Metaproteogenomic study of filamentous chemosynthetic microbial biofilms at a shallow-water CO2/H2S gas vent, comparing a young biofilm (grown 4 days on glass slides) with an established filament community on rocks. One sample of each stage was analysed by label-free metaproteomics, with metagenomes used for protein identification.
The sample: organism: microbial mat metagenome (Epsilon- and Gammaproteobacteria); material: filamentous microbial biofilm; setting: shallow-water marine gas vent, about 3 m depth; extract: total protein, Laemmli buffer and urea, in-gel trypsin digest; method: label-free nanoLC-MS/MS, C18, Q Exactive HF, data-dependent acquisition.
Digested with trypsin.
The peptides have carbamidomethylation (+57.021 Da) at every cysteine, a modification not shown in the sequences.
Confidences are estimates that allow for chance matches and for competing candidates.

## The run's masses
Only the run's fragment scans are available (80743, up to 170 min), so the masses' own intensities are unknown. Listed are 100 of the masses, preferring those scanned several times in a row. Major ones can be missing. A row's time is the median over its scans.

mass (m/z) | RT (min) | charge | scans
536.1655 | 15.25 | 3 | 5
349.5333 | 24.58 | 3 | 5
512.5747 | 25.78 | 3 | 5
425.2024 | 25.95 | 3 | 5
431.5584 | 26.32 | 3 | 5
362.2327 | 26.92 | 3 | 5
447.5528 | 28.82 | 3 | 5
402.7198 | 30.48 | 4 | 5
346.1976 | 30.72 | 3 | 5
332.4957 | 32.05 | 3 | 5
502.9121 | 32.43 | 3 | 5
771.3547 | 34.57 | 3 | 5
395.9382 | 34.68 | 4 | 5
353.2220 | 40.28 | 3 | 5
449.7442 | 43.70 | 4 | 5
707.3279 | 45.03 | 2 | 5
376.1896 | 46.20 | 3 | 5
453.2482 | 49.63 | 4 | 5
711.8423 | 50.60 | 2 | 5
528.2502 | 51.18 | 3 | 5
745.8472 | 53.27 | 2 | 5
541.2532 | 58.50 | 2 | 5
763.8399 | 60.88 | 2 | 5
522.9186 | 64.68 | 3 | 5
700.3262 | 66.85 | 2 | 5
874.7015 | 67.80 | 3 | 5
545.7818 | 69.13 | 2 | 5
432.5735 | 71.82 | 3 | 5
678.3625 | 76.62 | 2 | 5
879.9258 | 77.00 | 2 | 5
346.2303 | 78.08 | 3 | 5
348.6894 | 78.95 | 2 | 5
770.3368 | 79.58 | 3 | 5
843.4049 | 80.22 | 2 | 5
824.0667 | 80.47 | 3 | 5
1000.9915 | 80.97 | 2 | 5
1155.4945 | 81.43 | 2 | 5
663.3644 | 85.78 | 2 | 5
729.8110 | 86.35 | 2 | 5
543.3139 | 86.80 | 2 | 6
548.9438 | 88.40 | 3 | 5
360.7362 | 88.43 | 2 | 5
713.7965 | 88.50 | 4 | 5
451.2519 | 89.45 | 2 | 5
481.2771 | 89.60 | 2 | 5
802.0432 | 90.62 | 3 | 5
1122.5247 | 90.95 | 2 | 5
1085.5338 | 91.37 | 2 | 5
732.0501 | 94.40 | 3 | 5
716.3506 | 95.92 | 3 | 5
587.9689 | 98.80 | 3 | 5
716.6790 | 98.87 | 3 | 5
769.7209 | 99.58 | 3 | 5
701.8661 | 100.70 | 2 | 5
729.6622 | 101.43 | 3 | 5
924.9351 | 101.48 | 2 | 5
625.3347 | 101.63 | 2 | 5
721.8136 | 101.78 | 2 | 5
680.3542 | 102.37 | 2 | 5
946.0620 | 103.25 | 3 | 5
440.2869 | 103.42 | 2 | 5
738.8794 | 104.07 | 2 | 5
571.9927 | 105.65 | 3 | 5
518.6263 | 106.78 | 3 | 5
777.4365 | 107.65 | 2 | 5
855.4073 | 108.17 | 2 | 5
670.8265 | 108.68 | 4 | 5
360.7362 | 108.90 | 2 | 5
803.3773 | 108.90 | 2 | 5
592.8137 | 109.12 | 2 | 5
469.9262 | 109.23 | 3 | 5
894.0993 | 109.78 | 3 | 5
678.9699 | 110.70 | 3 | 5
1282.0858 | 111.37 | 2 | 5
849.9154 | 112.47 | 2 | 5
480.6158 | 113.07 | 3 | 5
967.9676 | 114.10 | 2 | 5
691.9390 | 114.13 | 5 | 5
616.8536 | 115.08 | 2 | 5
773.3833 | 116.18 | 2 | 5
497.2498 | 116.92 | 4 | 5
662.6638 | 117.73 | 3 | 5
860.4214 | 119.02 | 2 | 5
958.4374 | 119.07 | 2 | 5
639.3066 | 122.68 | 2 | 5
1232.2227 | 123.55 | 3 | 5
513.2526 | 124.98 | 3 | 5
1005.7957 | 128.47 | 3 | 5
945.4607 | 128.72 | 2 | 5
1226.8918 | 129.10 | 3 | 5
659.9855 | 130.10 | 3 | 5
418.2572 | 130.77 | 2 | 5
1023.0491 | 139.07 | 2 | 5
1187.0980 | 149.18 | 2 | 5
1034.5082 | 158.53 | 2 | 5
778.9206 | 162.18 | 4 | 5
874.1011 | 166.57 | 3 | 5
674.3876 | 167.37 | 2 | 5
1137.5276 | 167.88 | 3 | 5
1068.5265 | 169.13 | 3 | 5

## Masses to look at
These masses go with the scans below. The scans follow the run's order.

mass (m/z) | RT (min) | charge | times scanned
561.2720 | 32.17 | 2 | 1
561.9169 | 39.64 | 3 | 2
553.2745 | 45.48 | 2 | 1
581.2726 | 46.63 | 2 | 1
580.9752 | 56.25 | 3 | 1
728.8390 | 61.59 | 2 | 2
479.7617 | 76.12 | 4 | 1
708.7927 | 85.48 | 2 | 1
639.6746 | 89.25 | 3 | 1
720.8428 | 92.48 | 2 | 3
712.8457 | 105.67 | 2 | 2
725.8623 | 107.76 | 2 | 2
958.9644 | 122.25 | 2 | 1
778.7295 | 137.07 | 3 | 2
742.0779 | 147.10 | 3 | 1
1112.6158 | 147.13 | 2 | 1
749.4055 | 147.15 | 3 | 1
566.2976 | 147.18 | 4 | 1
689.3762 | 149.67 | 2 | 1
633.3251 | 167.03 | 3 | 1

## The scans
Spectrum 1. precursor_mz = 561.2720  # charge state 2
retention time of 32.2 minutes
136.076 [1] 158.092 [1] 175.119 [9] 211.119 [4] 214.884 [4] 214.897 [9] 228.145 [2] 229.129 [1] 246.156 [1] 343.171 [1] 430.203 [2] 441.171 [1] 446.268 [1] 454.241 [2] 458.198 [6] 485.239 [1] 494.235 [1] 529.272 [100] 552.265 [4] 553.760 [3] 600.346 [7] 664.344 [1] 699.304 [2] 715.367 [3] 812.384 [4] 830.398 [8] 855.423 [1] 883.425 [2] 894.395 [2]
Top hit: ARDDAM(ox)SLAR (confidence 99%)
Ion assignments: 158.092 = y1-17; 175.119 = y1; 211.119 = b2-17; 228.145 = b2; 229.129 = y2-17; 246.156 = y2; 343.171 = b3; 430.203 = a4; 441.171 = b4-17; 446.268 = y4; 458.198 = b4; 529.272 = p-64^2; 552.265 = p-18^2; 600.346 = y6-64; 664.344 = y6; 699.304 = b7-64; 715.367 = y7-64; 812.384 = b8-64; 830.398 = y8-64; 883.425 = b9-64; 894.395 = y8

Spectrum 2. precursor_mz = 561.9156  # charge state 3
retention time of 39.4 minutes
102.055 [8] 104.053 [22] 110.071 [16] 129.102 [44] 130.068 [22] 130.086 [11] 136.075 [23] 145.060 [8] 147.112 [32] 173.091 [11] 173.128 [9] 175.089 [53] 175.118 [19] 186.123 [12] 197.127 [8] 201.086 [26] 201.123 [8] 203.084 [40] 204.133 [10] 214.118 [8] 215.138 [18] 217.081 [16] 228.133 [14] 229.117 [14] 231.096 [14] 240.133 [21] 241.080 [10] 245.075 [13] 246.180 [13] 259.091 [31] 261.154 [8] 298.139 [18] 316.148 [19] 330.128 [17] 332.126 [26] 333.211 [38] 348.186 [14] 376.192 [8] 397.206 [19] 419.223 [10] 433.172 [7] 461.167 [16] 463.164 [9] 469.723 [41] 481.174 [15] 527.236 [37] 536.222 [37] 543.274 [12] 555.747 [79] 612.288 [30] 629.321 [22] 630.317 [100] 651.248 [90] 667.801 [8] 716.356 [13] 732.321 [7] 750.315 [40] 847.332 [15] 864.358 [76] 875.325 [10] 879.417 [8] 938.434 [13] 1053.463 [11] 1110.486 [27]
Top hit: MAEEIGN(deam)GGGHPNASGGK (confidence 99%)
Ion assignments: 102.055 = imm(E); 104.053 = imm(M); 110.071 = imm(H); 129.102 = y1-18; 130.086 = y1-17; 145.060 = int. SG; 147.112 = y1; 173.091 = int. AE-28; 175.089 = a2; 186.123 = y2-18; 201.086 = int. AE; 203.084 = b2; 204.133 = y2; 231.096 = int. EE-28; 241.080 = int. EE-18; 259.091 = int. EE; 261.154 = y3; 330.128 = int. AEE; 332.126 = b3; 348.186 = y4; 419.223 = y5; 433.172 = a4; 461.167 = b4; 469.723 = y11^2; 527.236 = y12^2; 555.747 = y13^2; 612.288 = y14^2; 630.317 = y7; 667.801 = y15-18^2; 732.321 = y16-18^2; 938.434 = y11; 1053.463 = y12; 1110.486 = y13

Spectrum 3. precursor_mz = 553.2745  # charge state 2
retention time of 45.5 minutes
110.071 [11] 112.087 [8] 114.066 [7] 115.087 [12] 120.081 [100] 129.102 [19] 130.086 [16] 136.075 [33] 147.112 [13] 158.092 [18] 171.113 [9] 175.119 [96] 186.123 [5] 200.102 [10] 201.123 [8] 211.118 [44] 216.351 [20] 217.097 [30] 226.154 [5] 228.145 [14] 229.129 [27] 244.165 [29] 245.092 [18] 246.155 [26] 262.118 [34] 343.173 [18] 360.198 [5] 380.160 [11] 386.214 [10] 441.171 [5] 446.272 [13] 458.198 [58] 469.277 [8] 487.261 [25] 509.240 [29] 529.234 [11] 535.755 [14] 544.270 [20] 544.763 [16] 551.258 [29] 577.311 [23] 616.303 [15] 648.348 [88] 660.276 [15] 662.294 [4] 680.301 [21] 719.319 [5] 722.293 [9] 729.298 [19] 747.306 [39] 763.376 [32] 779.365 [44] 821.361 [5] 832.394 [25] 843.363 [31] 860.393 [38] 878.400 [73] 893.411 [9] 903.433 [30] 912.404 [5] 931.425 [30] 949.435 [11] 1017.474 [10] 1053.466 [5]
Against scan 1, the neutral mass is about 16.00 Da lighter. Recurring here: that scan's b2, b3, b4, y1, y2 and y4. Moved by the same mass: that scan's y6 to 648.348, y8 to 878.400.
Top hit: ARDDAMSLAR (confidence 99%)
Ion assignments: 112.087 = imm(R-17); 158.092 = y1-17; 175.119 = y1; 201.123 = int. SL; 211.118 = b2-17; 228.145 = b2; 229.129 = y2-17; 246.155 = y2; 343.173 = b3; 441.171 = b4-17; 446.272 = y4; 458.198 = b4; 509.240 = y9-17^2; 529.234 = b5; 544.270 = p-18^2; 544.763 = p-17^2; 577.311 = y5; 648.348 = y6; 660.276 = b6; 729.298 = b7-18; 747.306 = b7; 763.376 = y7; 832.394 = a8; 843.363 = b8-17; 860.393 = b8; 878.400 = y8; 903.433 = a9; 931.425 = b9; 1017.474 = y9-17

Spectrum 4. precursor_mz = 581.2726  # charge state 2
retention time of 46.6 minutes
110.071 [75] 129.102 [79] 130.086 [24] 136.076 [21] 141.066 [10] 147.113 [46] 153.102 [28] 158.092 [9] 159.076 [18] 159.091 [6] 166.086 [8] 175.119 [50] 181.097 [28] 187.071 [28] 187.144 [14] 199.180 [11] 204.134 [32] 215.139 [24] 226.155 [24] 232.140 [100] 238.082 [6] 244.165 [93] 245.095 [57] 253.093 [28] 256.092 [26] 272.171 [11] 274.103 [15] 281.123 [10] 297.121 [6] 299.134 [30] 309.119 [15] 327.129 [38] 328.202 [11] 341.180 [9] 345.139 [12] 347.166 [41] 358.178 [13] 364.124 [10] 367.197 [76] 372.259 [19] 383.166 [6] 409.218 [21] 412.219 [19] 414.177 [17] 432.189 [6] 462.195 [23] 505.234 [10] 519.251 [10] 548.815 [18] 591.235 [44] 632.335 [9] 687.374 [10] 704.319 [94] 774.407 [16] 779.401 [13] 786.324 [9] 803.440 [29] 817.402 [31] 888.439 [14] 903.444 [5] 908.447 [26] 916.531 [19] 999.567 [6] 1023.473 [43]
Top hit: EGSAIIEDN(deam)GR (confidence 99%)
Ion assignments: 158.092 = y1-17; 159.076 = a2; 175.119 = y1; 187.071 = b2; 232.140 = y2; 256.092 = b3-18; 274.103 = b3; 327.129 = b4-18; 345.139 = b4; 347.166 = y3; 462.195 = y4; 591.235 = y5; 704.319 = y6; 817.402 = y7; 888.439 = y8

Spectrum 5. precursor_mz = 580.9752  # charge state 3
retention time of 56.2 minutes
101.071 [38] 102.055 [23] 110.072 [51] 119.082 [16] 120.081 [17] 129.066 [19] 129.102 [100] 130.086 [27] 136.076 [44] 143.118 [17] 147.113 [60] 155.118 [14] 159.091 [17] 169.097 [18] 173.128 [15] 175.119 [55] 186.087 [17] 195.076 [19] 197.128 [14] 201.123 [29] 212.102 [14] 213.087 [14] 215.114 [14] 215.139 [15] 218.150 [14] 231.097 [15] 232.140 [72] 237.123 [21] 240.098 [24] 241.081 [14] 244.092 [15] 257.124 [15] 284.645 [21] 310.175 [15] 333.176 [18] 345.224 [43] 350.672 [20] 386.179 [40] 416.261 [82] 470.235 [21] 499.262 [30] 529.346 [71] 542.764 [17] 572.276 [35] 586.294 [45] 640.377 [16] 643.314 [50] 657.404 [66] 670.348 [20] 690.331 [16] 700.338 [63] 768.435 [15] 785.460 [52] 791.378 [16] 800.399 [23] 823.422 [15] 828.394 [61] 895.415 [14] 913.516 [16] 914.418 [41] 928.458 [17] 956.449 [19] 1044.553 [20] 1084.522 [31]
Top hit: RGGDLSGGQQQQLAIGR (confidence 99%)
Ion assignments: 101.071 = imm(Q); 173.128 = int. LS-28; 175.119 = y1; 186.087 = int. GQ; 201.123 = int. LS; 215.114 = y2-17; 232.140 = y2; 257.124 = int. QQ; 284.645 = b6-18^2; 345.224 = y3; 350.672 = b8^2; 386.179 = b4; 416.261 = y4; 499.262 = b5; 529.346 = y5; 542.764 = b11^2; 586.294 = b6; 640.377 = y6-17; 643.314 = b7; 657.404 = y6; 690.331 = b14-17^2; 700.338 = b8; 768.435 = y7-17; 785.460 = y7; 800.399 = a9; 828.394 = b9; 913.516 = y8; 928.458 = a10; 956.449 = b10; 1084.522 = b11

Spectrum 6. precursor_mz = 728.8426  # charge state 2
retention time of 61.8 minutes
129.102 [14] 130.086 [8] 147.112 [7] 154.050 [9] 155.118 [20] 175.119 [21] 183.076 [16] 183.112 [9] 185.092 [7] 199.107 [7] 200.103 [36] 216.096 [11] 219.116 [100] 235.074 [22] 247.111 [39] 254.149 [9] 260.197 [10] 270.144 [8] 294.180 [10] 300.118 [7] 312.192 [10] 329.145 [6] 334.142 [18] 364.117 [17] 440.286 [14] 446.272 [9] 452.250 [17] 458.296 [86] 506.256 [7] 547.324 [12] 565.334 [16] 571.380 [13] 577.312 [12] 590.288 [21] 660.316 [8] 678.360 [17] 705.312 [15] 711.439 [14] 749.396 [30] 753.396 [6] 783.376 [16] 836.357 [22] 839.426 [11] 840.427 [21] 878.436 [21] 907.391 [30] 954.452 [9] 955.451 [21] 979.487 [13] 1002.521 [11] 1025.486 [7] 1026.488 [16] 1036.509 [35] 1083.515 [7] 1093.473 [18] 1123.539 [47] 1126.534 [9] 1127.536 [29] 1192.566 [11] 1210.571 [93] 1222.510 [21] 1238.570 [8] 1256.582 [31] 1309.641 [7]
Top hit: M(ox)VSSGTEATMSAIR (confidence 50%); or M(ox)VSSGTEATMSALR (confidence 50%)
Mass alone cannot separate the I and L versions.
Ion assignments under the best match: 175.119 = y1; 183.112 = b2-64; 219.116 = a2; 247.111 = b2; 270.144 = b3-64; 334.142 = b3; 446.272 = y4; 577.312 = y5; 678.360 = y6; 749.396 = y7; 878.436 = y8; 979.487 = y9; 1036.509 = y10; 1123.539 = y11; 1192.566 = y12-18; 1210.571 = y12; 1309.641 = y13

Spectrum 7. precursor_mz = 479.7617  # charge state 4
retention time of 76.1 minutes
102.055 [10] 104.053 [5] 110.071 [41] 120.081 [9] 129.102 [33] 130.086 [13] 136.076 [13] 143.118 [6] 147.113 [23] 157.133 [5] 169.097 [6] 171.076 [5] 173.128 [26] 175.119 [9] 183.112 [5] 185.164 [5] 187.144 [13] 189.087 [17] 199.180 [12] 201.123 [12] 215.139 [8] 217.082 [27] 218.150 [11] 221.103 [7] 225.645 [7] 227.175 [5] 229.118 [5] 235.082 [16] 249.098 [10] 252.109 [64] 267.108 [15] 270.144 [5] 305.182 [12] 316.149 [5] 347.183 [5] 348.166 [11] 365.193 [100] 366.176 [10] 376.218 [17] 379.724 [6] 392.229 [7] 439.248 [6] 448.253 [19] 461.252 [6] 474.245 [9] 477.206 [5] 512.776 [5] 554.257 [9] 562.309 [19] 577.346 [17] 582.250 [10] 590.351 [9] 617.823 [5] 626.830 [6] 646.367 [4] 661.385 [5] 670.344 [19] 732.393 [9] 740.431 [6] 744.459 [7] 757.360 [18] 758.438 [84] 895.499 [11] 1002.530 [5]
Top hit: NHIIVSEVEHPATIASAK (confidence 99%)
Ion assignments: 102.055 = imm(E); 110.071 = imm(H); 129.102 = y1-18; 130.086 = y1-17; 147.113 = y1; 169.097 = int. PA; 187.144 = int. TI-28; 189.087 = int. SE-28; 199.180 = int. II-28; 201.123 = y2-17; 215.139 = int. TI; 217.082 = int. SE; 218.150 = y2; 227.175 = int. II; 229.118 = int. EV; 235.082 = b2-17; 249.098 = int. EH-18; 252.109 = b2; 267.108 = int. EH; 270.144 = int. PAT; 305.182 = y3; 316.149 = int. VSE; 347.183 = b3-18; 348.166 = b3-17; 365.193 = b3; 366.176 = int. VEH; 376.218 = y4; 379.724 = y8^2; 439.248 = y9-18^2; 448.253 = y9^2; 461.252 = b4-17; 512.776 = y10^2; 562.309 = y11^2; 577.346 = b5; 590.351 = y6; 617.823 = y12-18^2; 626.830 = y12^2; 646.367 = b6-18; 661.385 = y7; 670.344 = y13^2; 740.431 = y8-18; 758.438 = y8; 895.499 = y9

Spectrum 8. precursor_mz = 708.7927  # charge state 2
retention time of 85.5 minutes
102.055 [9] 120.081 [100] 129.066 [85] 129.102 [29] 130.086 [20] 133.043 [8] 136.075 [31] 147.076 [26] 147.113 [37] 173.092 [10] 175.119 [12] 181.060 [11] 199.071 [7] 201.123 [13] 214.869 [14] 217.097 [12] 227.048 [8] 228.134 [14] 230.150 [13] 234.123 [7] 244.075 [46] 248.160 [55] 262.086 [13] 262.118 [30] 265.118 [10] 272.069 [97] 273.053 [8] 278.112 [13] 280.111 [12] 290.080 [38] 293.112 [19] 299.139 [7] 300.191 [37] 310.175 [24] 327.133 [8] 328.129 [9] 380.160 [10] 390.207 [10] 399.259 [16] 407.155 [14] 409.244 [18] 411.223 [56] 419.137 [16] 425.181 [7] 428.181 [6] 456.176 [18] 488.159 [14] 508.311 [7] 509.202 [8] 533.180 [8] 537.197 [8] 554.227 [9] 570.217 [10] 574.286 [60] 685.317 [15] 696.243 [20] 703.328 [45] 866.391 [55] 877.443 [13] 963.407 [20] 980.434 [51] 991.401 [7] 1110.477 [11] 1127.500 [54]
Top hit: ECFNYEYYTK (confidence 99%)
Ion assignments: 102.055 = a1; 120.081 = imm(F); 129.102 = y1-18; 130.086 = y1-17; 133.043 = imm(C(cam)); 136.075 = imm(Y); 147.113 = y1; 230.150 = y2-18; 234.123 = int. FN-28; 248.160 = y2; 262.086 = a2; 262.118 = int. FN; 265.118 = int. YT; 272.069 = b2-18; 278.112 = int. NY; 290.080 = b2; 293.112 = int. YE; 299.139 = int. YY-28; 327.133 = int. YY; 407.155 = int. NYE; 411.223 = y3; 419.137 = b3-18; 425.181 = int. FNY; 428.181 = int. YYT; 456.176 = int. YEY; 533.180 = b4-18; 554.227 = int. FNYE; 570.217 = int. NYEY; 574.286 = y4; 685.317 = y5-18; 696.243 = b5-18; 703.328 = y5; 866.391 = y6; 963.407 = y7-17; 980.434 = y7; 1110.477 = y8-17; 1127.500 = y8

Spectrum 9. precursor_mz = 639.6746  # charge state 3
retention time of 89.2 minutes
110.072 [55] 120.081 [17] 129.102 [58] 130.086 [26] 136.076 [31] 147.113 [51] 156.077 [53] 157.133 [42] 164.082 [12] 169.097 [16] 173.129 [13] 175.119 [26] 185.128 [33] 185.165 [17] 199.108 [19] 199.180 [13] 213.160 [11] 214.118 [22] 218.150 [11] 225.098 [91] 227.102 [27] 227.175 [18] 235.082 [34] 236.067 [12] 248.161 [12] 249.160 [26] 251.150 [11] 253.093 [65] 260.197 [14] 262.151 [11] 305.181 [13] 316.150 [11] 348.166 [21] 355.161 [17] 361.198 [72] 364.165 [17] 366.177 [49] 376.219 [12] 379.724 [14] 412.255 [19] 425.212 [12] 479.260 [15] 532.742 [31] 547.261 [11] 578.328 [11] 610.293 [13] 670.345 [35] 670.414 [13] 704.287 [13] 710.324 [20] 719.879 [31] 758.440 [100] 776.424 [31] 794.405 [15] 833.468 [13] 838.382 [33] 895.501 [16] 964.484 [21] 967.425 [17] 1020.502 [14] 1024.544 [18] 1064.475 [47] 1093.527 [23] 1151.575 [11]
Against scan 7, this peptide measures about 0.98 Da heavier. Shared peaks include that scan's y1, y2, y3, y4, y8, y8^2, y9 and y13^2. Shifted by that mass: scan 7's b2 to 253.093, b3 to 366.177, b5 to 578.328.
Top hit: N(deam)HIIVSEVEHPATIASAK (confidence 98%)
Ion assignments: 110.072 = imm(H); 129.102 = y1-18; 130.086 = y1-17; 147.113 = y1; 157.133 = int. IA-28; 169.097 = int. PA; 185.128 = int. IA; 185.165 = int. IV-28; 199.180 = int. II-28; 213.160 = int. IV; 218.150 = y2; 225.098 = a2; 227.175 = int. II; 235.082 = b2-18; 236.067 = b2-17; 251.150 = int. HI; 253.093 = b2; 305.181 = y3; 316.150 = int. VSE; 348.166 = b3-18; 366.177 = b3; 376.219 = y4; 379.724 = y8^2; 479.260 = b4; 578.328 = b5; 670.345 = y13^2; 719.879 = y14^2; 758.440 = y8; 776.424 = y15^2; 794.405 = b7; 895.501 = y9; 1024.544 = y10

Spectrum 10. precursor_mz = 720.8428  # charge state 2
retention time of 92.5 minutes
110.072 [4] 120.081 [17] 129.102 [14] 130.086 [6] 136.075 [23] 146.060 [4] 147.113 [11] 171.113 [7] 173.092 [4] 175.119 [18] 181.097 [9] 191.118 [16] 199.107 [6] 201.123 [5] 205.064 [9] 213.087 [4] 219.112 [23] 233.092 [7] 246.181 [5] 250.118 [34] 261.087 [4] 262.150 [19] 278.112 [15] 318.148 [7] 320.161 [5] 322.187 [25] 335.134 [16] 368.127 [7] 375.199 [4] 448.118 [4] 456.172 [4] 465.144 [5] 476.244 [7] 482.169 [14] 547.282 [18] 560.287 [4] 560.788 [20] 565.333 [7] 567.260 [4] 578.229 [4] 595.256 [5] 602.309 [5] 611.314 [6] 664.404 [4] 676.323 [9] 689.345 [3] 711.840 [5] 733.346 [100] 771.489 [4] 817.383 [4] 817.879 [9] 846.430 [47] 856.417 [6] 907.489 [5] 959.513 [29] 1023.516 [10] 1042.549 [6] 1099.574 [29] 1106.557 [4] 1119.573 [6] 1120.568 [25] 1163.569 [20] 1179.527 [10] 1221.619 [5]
Top hit: NYGM(ox)LIGEATAER (confidence 99%)
Ion assignments: 136.075 = imm(Y); 171.113 = int. IG; 173.092 = int. AT; 175.119 = y1; 205.064 = int. GM(ox); 250.118 = a2; 261.087 = b2-17; 278.112 = b2; 318.148 = int. GM(ox)L; 335.134 = b3; 368.127 = int. YGM(ox); 375.199 = y3; 465.144 = b4-17; 476.244 = y4; 482.169 = b4; 547.282 = y5; 567.260 = a5; 578.229 = b5-17; 595.256 = b5; 676.323 = y6; 711.840 = p-18^2; 733.346 = y7; 846.430 = y8; 959.513 = y9; 1042.549 = y10-64; 1099.574 = y11-64; 1106.557 = y10; 1163.569 = y11

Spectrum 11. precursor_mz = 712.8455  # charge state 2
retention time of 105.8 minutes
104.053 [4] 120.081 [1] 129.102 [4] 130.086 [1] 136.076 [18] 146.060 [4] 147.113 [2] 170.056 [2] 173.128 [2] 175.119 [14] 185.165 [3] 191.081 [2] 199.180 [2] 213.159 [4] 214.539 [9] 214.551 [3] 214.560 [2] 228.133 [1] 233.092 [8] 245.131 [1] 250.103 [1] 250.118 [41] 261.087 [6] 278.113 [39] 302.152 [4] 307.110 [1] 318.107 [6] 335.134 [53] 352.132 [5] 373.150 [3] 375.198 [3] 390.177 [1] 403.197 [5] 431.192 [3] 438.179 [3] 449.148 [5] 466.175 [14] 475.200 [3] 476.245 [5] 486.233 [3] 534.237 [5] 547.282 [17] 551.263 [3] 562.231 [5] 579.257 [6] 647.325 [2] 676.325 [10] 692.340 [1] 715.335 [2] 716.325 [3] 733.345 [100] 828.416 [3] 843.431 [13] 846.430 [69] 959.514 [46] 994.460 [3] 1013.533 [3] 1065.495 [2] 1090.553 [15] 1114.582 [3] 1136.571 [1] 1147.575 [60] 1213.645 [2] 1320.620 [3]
Against scan 10, the neutral mass is about 15.99 Da lighter. Shared peaks include that scan's y1, y3, y4, y5, y6, y7, y8 and y9. Shifted by that mass: that scan's b4 to 466.175, b5 to 579.257, y10 to 1090.553, y11 to 1147.575.
Top hit: NYGMLIGEATAER (confidence 99%)
Ion assignments: 104.053 = imm(M); 136.076 = imm(Y); 175.119 = y1; 245.131 = int. ML; 250.118 = a2; 261.087 = b2-17; 278.113 = b2; 302.152 = int. GML; 318.107 = b3-17; 335.134 = b3; 352.132 = int. YGM; 375.198 = y3; 438.179 = a4; 449.148 = b4-17; 466.175 = b4; 476.245 = y4; 547.282 = y5; 551.263 = a5; 562.231 = b5-17; 579.257 = b5; 676.325 = y6; 692.340 = b6; 715.335 = y7-18; 716.325 = y7-17; 733.345 = y7; 828.416 = y8-18; 846.430 = y8; 959.514 = y9; 1090.553 = y10; 1147.575 = y11

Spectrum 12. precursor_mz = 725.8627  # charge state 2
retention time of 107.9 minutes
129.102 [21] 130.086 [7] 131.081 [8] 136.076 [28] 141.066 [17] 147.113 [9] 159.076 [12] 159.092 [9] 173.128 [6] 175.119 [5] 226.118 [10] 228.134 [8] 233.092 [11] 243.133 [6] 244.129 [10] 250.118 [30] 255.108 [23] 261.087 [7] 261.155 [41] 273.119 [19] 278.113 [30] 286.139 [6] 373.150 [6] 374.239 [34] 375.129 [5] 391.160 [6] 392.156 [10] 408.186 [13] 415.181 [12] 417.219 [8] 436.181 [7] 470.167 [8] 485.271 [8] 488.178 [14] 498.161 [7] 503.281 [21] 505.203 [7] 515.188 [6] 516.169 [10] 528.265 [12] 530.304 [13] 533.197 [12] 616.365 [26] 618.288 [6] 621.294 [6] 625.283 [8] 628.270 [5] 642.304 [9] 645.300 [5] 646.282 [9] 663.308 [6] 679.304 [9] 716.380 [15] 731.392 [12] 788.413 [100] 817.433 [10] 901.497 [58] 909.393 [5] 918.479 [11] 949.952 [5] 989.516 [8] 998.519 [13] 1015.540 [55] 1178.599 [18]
Top hit: GTNYNLGDLQ(deam)LNK (confidence 99%)
Ion assignments: 129.102 = y1-18; 130.086 = y1-17; 131.081 = a2; 136.076 = imm(Y); 141.066 = b2-18; 147.113 = y1; 159.076 = b2; 228.134 = int. NL; 243.133 = int. LQ(deam); 244.129 = y2-17; 250.118 = int. NY-28; 255.108 = b3-18; 261.155 = y2; 273.119 = b3; 278.113 = int. NY; 286.139 = int. LGD; 374.239 = y3; 392.156 = int. NYN; 408.186 = a4; 415.181 = int. GDLQ(deam); 436.181 = b4; 485.271 = y4-18; 503.281 = y4; 533.197 = b5-17; 616.365 = y5; 645.300 = b6-18; 646.282 = b6-17; 663.308 = b6; 731.392 = y6; 788.413 = y7; 901.497 = y8; 998.519 = y9-17; 1015.540 = y9; 1178.599 = y10

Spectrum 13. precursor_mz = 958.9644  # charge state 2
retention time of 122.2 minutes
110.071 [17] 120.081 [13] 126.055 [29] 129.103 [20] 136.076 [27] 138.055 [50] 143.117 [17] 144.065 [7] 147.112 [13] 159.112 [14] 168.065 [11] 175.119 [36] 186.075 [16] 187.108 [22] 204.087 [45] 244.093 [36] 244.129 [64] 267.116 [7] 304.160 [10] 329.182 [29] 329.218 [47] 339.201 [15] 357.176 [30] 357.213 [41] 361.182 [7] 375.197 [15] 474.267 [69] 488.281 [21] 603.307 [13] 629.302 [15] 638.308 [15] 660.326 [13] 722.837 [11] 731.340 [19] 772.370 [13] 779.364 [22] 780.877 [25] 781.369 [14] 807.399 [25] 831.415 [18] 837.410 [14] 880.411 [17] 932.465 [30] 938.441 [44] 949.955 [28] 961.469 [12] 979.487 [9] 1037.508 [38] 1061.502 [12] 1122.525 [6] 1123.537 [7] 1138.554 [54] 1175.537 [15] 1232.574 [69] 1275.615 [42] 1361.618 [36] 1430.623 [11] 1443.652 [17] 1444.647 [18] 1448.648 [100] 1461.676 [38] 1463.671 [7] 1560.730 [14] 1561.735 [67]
Top hit: AGDIVGEHTVMFADIGER (confidence 99%)
Ion assignments: 110.071 = imm(H); 120.081 = imm(F); 175.119 = y1; 244.093 = b3; 304.160 = y2; 329.182 = a4; 357.176 = b4; 361.182 = y3; 474.267 = y4; 629.302 = b12^2; 638.308 = y11^2; 660.326 = y6; 722.837 = y13-17^2; 731.340 = y13^2; 772.370 = y14-17^2; 779.364 = b8; 780.877 = y14^2; 807.399 = y7; 837.410 = y15^2; 880.411 = b9; 938.441 = y8; 949.955 = p-18^2; 961.469 = b10-18; 979.487 = b10; 1037.508 = y9; 1138.554 = y10; 1275.615 = y11; 1443.652 = b14; 1444.647 = y13-17; 1461.676 = y13; 1560.730 = y14

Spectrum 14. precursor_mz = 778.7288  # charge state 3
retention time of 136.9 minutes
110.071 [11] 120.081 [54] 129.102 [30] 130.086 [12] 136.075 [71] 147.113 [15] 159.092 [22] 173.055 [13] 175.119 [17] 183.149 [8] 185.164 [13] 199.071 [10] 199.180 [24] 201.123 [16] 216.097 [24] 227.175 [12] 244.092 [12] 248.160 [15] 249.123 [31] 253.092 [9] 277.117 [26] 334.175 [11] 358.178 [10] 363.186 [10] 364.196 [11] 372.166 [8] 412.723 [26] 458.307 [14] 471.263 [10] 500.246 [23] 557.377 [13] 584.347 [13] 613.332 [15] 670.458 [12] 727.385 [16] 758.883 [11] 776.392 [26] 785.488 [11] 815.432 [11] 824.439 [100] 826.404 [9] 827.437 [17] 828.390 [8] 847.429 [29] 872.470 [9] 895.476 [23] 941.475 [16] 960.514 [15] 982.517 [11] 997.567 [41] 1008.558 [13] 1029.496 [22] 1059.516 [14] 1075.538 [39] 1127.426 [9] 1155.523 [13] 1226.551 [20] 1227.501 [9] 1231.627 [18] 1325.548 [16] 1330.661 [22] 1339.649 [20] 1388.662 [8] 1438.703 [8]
Top hit: N(deam)GAQGYLLKDM(ox)EPDDLVVALR (confidence 90%)
Ion assignments: 136.075 = imm(Y); 173.055 = b2; 175.119 = y1; 216.097 = a3; 244.092 = b3; 334.175 = int. GYL; 458.307 = y4; 557.377 = y5; 670.458 = y6; 758.883 = y13^2; 785.488 = y7; 815.432 = y14^2; 997.567 = y9; 1388.662 = y12

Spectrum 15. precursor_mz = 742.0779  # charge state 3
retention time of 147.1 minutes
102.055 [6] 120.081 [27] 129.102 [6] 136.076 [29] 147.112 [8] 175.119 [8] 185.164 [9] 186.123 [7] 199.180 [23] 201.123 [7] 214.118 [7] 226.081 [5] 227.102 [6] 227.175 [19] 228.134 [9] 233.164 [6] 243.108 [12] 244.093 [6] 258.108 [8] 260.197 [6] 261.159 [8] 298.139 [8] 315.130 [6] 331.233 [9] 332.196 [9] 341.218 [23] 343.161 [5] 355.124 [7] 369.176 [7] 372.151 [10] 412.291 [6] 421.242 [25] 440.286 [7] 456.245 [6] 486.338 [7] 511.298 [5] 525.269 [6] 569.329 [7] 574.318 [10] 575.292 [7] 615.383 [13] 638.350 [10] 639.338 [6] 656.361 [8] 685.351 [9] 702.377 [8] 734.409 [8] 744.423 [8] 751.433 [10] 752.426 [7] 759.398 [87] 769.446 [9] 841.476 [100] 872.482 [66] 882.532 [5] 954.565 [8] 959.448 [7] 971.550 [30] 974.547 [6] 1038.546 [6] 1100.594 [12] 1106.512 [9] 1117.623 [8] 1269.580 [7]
Top hit: ILNVESILNQEVIGQNEALK (confidence 99%)
Ion assignments: 102.055 = imm(E); 129.102 = y1-18; 147.112 = y1; 186.123 = int. NV-28; 199.180 = a2; 201.123 = int. SI; 214.118 = int. NV; 226.081 = int. NE-18; 227.175 = b2; 228.134 = int. LN; 243.108 = int. NQ; 244.093 = int. NE; 258.108 = int. QE; 260.197 = y2; 315.130 = int. NEA; 331.233 = y3; 341.218 = b3; 343.161 = int. NVE; 372.151 = int. NQE; 412.291 = a4; 440.286 = b4; 456.245 = int. LNVE; 569.329 = b5; 574.318 = y5; 638.350 = b6-18; 639.338 = b6-17; 656.361 = b6; 685.351 = y6-17; 702.377 = y6; 751.433 = b7-18; 759.398 = y7; 769.446 = b7; 872.482 = y8; 882.532 = b8; 971.550 = y9; 1100.594 = y10

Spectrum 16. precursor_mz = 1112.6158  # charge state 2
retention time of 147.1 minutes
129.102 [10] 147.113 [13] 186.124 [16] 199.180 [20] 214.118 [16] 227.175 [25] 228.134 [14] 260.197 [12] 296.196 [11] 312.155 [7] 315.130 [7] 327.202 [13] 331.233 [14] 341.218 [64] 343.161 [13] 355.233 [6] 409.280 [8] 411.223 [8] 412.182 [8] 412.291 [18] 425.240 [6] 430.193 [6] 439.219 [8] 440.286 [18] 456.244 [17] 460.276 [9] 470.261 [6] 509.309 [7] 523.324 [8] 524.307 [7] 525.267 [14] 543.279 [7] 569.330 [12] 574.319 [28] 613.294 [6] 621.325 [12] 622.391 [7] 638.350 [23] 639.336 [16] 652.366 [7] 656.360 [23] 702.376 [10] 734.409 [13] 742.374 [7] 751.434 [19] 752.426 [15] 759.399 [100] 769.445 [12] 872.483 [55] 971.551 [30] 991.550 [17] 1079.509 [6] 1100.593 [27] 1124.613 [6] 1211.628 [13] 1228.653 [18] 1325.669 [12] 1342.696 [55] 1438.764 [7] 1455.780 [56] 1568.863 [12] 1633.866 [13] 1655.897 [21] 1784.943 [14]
Same neutral mass as scan 15, at another charge and at about the same time. The peaks in common include scan 15's y2, y3, y5, y6, y7, y8, y9 and y10.
Top hit: ILNVESILNQEVIGQNEALK (confidence 99%)
Ion assignments: 129.102 = y1-18; 147.113 = y1; 186.124 = int. NV-28; 199.180 = a2; 214.118 = int. NV; 227.175 = b2; 228.134 = int. LN; 260.197 = y2; 315.130 = int. NEA; 327.202 = int. LNV; 331.233 = y3; 341.218 = b3; 343.161 = int. NVE; 412.291 = a4; 430.193 = int. NVES; 440.286 = b4; 456.244 = int. LNVE; 460.276 = y4; 470.261 = int. QEVI; 569.330 = b5; 574.319 = y5; 638.350 = b6-18; 639.336 = b6-17; 656.360 = b6; 702.376 = y6; 742.374 = y7-17; 751.434 = b7-18; 759.399 = y7; 769.445 = b7; 872.483 = y8; 971.551 = y9; 1100.593 = y10; 1211.628 = y11-17; 1228.653 = y11; 1325.669 = y12-17; 1342.696 = y12; 1438.764 = y13-17; 1455.780 = y13; 1568.863 = y14; 1633.866 = b15-17; 1655.897 = y15; 1784.943 = y16

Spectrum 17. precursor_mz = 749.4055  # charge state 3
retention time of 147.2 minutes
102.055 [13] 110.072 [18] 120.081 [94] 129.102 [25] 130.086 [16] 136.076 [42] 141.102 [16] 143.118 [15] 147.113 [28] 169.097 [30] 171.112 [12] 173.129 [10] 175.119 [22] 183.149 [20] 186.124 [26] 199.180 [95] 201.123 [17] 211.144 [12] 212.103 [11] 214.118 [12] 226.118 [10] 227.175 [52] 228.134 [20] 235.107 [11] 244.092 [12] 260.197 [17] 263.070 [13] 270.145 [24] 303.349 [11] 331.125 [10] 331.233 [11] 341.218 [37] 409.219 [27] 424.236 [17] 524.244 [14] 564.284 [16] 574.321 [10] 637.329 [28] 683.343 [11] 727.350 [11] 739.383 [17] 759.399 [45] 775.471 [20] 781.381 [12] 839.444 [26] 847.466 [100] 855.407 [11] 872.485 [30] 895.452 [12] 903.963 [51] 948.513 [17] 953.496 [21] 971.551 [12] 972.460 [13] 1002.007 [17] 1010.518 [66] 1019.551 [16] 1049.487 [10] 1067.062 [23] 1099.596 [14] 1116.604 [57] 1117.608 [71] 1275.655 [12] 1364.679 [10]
Compared with scan 16, this peptide measures about 21.98 Da heavier. The peaks in common include scan 16's b3, y1, y2, y3, y5, y7, y8 and y9. Moved by the same mass: scan 16's y12 to 1364.679.
Top hit: ILNVESILNQEVIGQNEALK with a sodium ion in place of a proton (+21.982 Da) (unlocalised) (confidence 90%)
Ion assignments: 102.055 = imm(E); 129.102 = y1-18; 130.086 = y1-17; 147.113 = y1; 199.180 = a2; 227.175 = b2; 260.197 = y2; 331.233 = y3; 341.218 = b3; 574.321 = y5; 739.383 = y13^2; 759.399 = y7; 839.444 = y15^2; 872.485 = y8; 895.452 = y16-17^2; 903.963 = y16^2; 953.496 = y17^2; 971.551 = y9; 1002.007 = y18-17^2; 1010.518 = y18^2; 1067.062 = y19^2; 1275.655 = b11; 1364.679 = y12

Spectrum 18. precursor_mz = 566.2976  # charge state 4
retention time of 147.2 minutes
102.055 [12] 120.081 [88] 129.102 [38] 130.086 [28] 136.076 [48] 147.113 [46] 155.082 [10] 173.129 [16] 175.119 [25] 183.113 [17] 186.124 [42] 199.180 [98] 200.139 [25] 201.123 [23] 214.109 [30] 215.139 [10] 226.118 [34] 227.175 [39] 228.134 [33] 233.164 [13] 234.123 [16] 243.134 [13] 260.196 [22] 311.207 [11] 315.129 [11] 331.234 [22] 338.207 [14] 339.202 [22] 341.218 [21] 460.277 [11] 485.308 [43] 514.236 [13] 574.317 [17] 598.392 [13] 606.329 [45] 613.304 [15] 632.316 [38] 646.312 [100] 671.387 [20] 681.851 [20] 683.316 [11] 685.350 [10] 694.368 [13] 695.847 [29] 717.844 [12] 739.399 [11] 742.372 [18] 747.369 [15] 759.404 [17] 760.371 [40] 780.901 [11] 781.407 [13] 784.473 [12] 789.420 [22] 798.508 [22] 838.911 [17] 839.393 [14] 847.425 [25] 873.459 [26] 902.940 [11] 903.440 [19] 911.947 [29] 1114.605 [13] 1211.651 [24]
Relative to scan 16, the neutral mass is about 37.94 Da heavier. The peaks in common include that scan's b2, b3, y1, y2, y3, y4, y5 and y7.
Top hit: ILNVESILNQEVIGQNEALK, carrying a calcium ion in place of two protons (+37.947 Da) at an undetermined site (confidence 90%)
Ion assignments: 102.055 = imm(E); 129.102 = y1-18; 130.086 = y1-17; 147.113 = y1; 199.180 = a2; 227.175 = b2; 260.196 = y2; 315.129 = int. NEA; 331.234 = y3; 341.218 = b3; 460.277 = y4; 574.317 = y5; 685.350 = y6-17; 742.372 = y7-17; 747.369 = y13^2; 759.404 = y7; 838.911 = y15-17^2; 847.425 = y15^2; 902.940 = y16-18^2; 903.440 = y16-17^2; 911.947 = y16^2

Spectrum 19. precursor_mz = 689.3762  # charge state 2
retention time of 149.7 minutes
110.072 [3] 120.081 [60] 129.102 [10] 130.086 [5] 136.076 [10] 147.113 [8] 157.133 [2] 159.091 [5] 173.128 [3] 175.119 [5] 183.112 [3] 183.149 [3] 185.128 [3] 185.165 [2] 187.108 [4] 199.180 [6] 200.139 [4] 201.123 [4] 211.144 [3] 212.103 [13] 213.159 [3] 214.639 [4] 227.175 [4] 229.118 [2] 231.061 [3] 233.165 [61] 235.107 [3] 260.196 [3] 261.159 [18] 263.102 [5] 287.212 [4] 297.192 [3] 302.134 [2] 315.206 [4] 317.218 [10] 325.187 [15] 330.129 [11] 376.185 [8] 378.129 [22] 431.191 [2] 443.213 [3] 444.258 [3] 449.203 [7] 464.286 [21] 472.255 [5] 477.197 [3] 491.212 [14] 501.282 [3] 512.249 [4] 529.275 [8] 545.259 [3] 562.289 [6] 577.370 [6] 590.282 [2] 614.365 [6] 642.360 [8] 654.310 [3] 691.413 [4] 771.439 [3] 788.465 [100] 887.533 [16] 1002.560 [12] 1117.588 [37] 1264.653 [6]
Top hit: LFDDVPNIFGIK (confidence 99%)
Ion assignments: 120.081 = imm(F); 129.102 = y1-18; 130.086 = y1-17; 147.113 = y1; 212.103 = int. PN; 231.061 = int. DD; 233.165 = a2; 235.107 = int. FD-28; 260.196 = y2; 261.159 = b2; 263.102 = int. FD; 317.218 = y3; 325.187 = int. PNI; 330.129 = int. DDV; 376.185 = b3; 378.129 = int. FDD; 464.286 = y4; 472.255 = int. PNIF; 477.197 = int. FDDV; 491.212 = b4; 529.275 = int. PNIFG; 562.289 = a5; 577.370 = y5; 590.282 = b5; 642.360 = int. PNIFGI; 691.413 = y6; 771.439 = y7-17; 788.465 = y7; 887.533 = y8; 1002.560 = y9; 1117.588 = y10; 1264.653 = y11

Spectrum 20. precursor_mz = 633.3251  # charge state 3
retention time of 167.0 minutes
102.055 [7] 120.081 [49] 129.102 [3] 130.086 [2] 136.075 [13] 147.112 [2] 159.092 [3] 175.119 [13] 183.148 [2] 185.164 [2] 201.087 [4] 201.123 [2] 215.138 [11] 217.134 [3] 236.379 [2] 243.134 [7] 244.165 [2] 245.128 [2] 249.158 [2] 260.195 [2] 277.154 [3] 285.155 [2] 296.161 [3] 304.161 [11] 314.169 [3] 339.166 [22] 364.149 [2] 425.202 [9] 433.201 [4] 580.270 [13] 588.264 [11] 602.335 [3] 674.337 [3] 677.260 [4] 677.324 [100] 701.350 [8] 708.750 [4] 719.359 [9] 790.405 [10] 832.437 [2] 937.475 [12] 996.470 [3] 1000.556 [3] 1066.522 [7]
Top hit: ELAEYLLEFLPFEER (confidence 99%)
Ion assignments: 102.055 = a1; 120.081 = imm(F); 136.075 = imm(Y); 175.119 = y1; 201.087 = int. AE; 215.138 = a2; 217.134 = int. PF-28; 243.134 = b2; 245.128 = int. PF; 249.158 = int. YL-28; 277.154 = int. YL; 296.161 = b3-18; 304.161 = y2; 314.169 = b3; 339.166 = y5^2; 364.149 = int. AEY; 425.202 = b4-18; 433.201 = y3; 580.270 = y4; 588.264 = b5-18; 677.324 = y5; 701.350 = b6-18; 719.359 = b6; 790.405 = y6; 832.437 = b7; 937.475 = y7; 1066.522 = y8

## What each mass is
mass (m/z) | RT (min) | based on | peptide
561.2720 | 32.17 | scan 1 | ARDDAM(ox)SLAR
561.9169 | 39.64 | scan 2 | MAEEIGN(deam)GGGHPNASGGK
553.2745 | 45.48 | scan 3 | ARDDAMSLAR
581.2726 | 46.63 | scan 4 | EGSAIIEDN(deam)GR
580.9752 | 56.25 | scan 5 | RGGDLSGGQQQQLAIGR
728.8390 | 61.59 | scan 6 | M(ox)VSSGTEATMSAIR (I or L uncertain)
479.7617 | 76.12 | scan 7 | NHIIVSEVEHPATIASAK
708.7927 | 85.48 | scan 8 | ECFNYEYYTK
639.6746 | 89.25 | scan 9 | N(deam)HIIVSEVEHPATIASAK
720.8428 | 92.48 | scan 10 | NYGM(ox)LIGEATAER
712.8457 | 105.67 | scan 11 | NYGMLIGEATAER
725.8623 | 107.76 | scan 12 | GTNYNLGDLQ(deam)LNK
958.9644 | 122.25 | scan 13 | AGDIVGEHTVMFADIGER
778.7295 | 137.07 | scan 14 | N(deam)GAQGYLLKDM(ox)EPDDLVVALR
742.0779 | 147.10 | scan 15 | ILNVESILNQEVIGQNEALK
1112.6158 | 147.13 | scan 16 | ILNVESILNQEVIGQNEALK
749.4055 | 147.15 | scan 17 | ILNVESILNQEVIGQNEALK with a sodium ion in place of a proton (+21.982 Da); the site is not settled
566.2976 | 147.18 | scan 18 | ILNVESILNQEVIGQNEALK plus a calcium ion in place of two protons (+37.947 Da), site not determined
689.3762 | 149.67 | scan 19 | LFDDVPNIFGIK
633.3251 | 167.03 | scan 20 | ELAEYLLEFLPFEER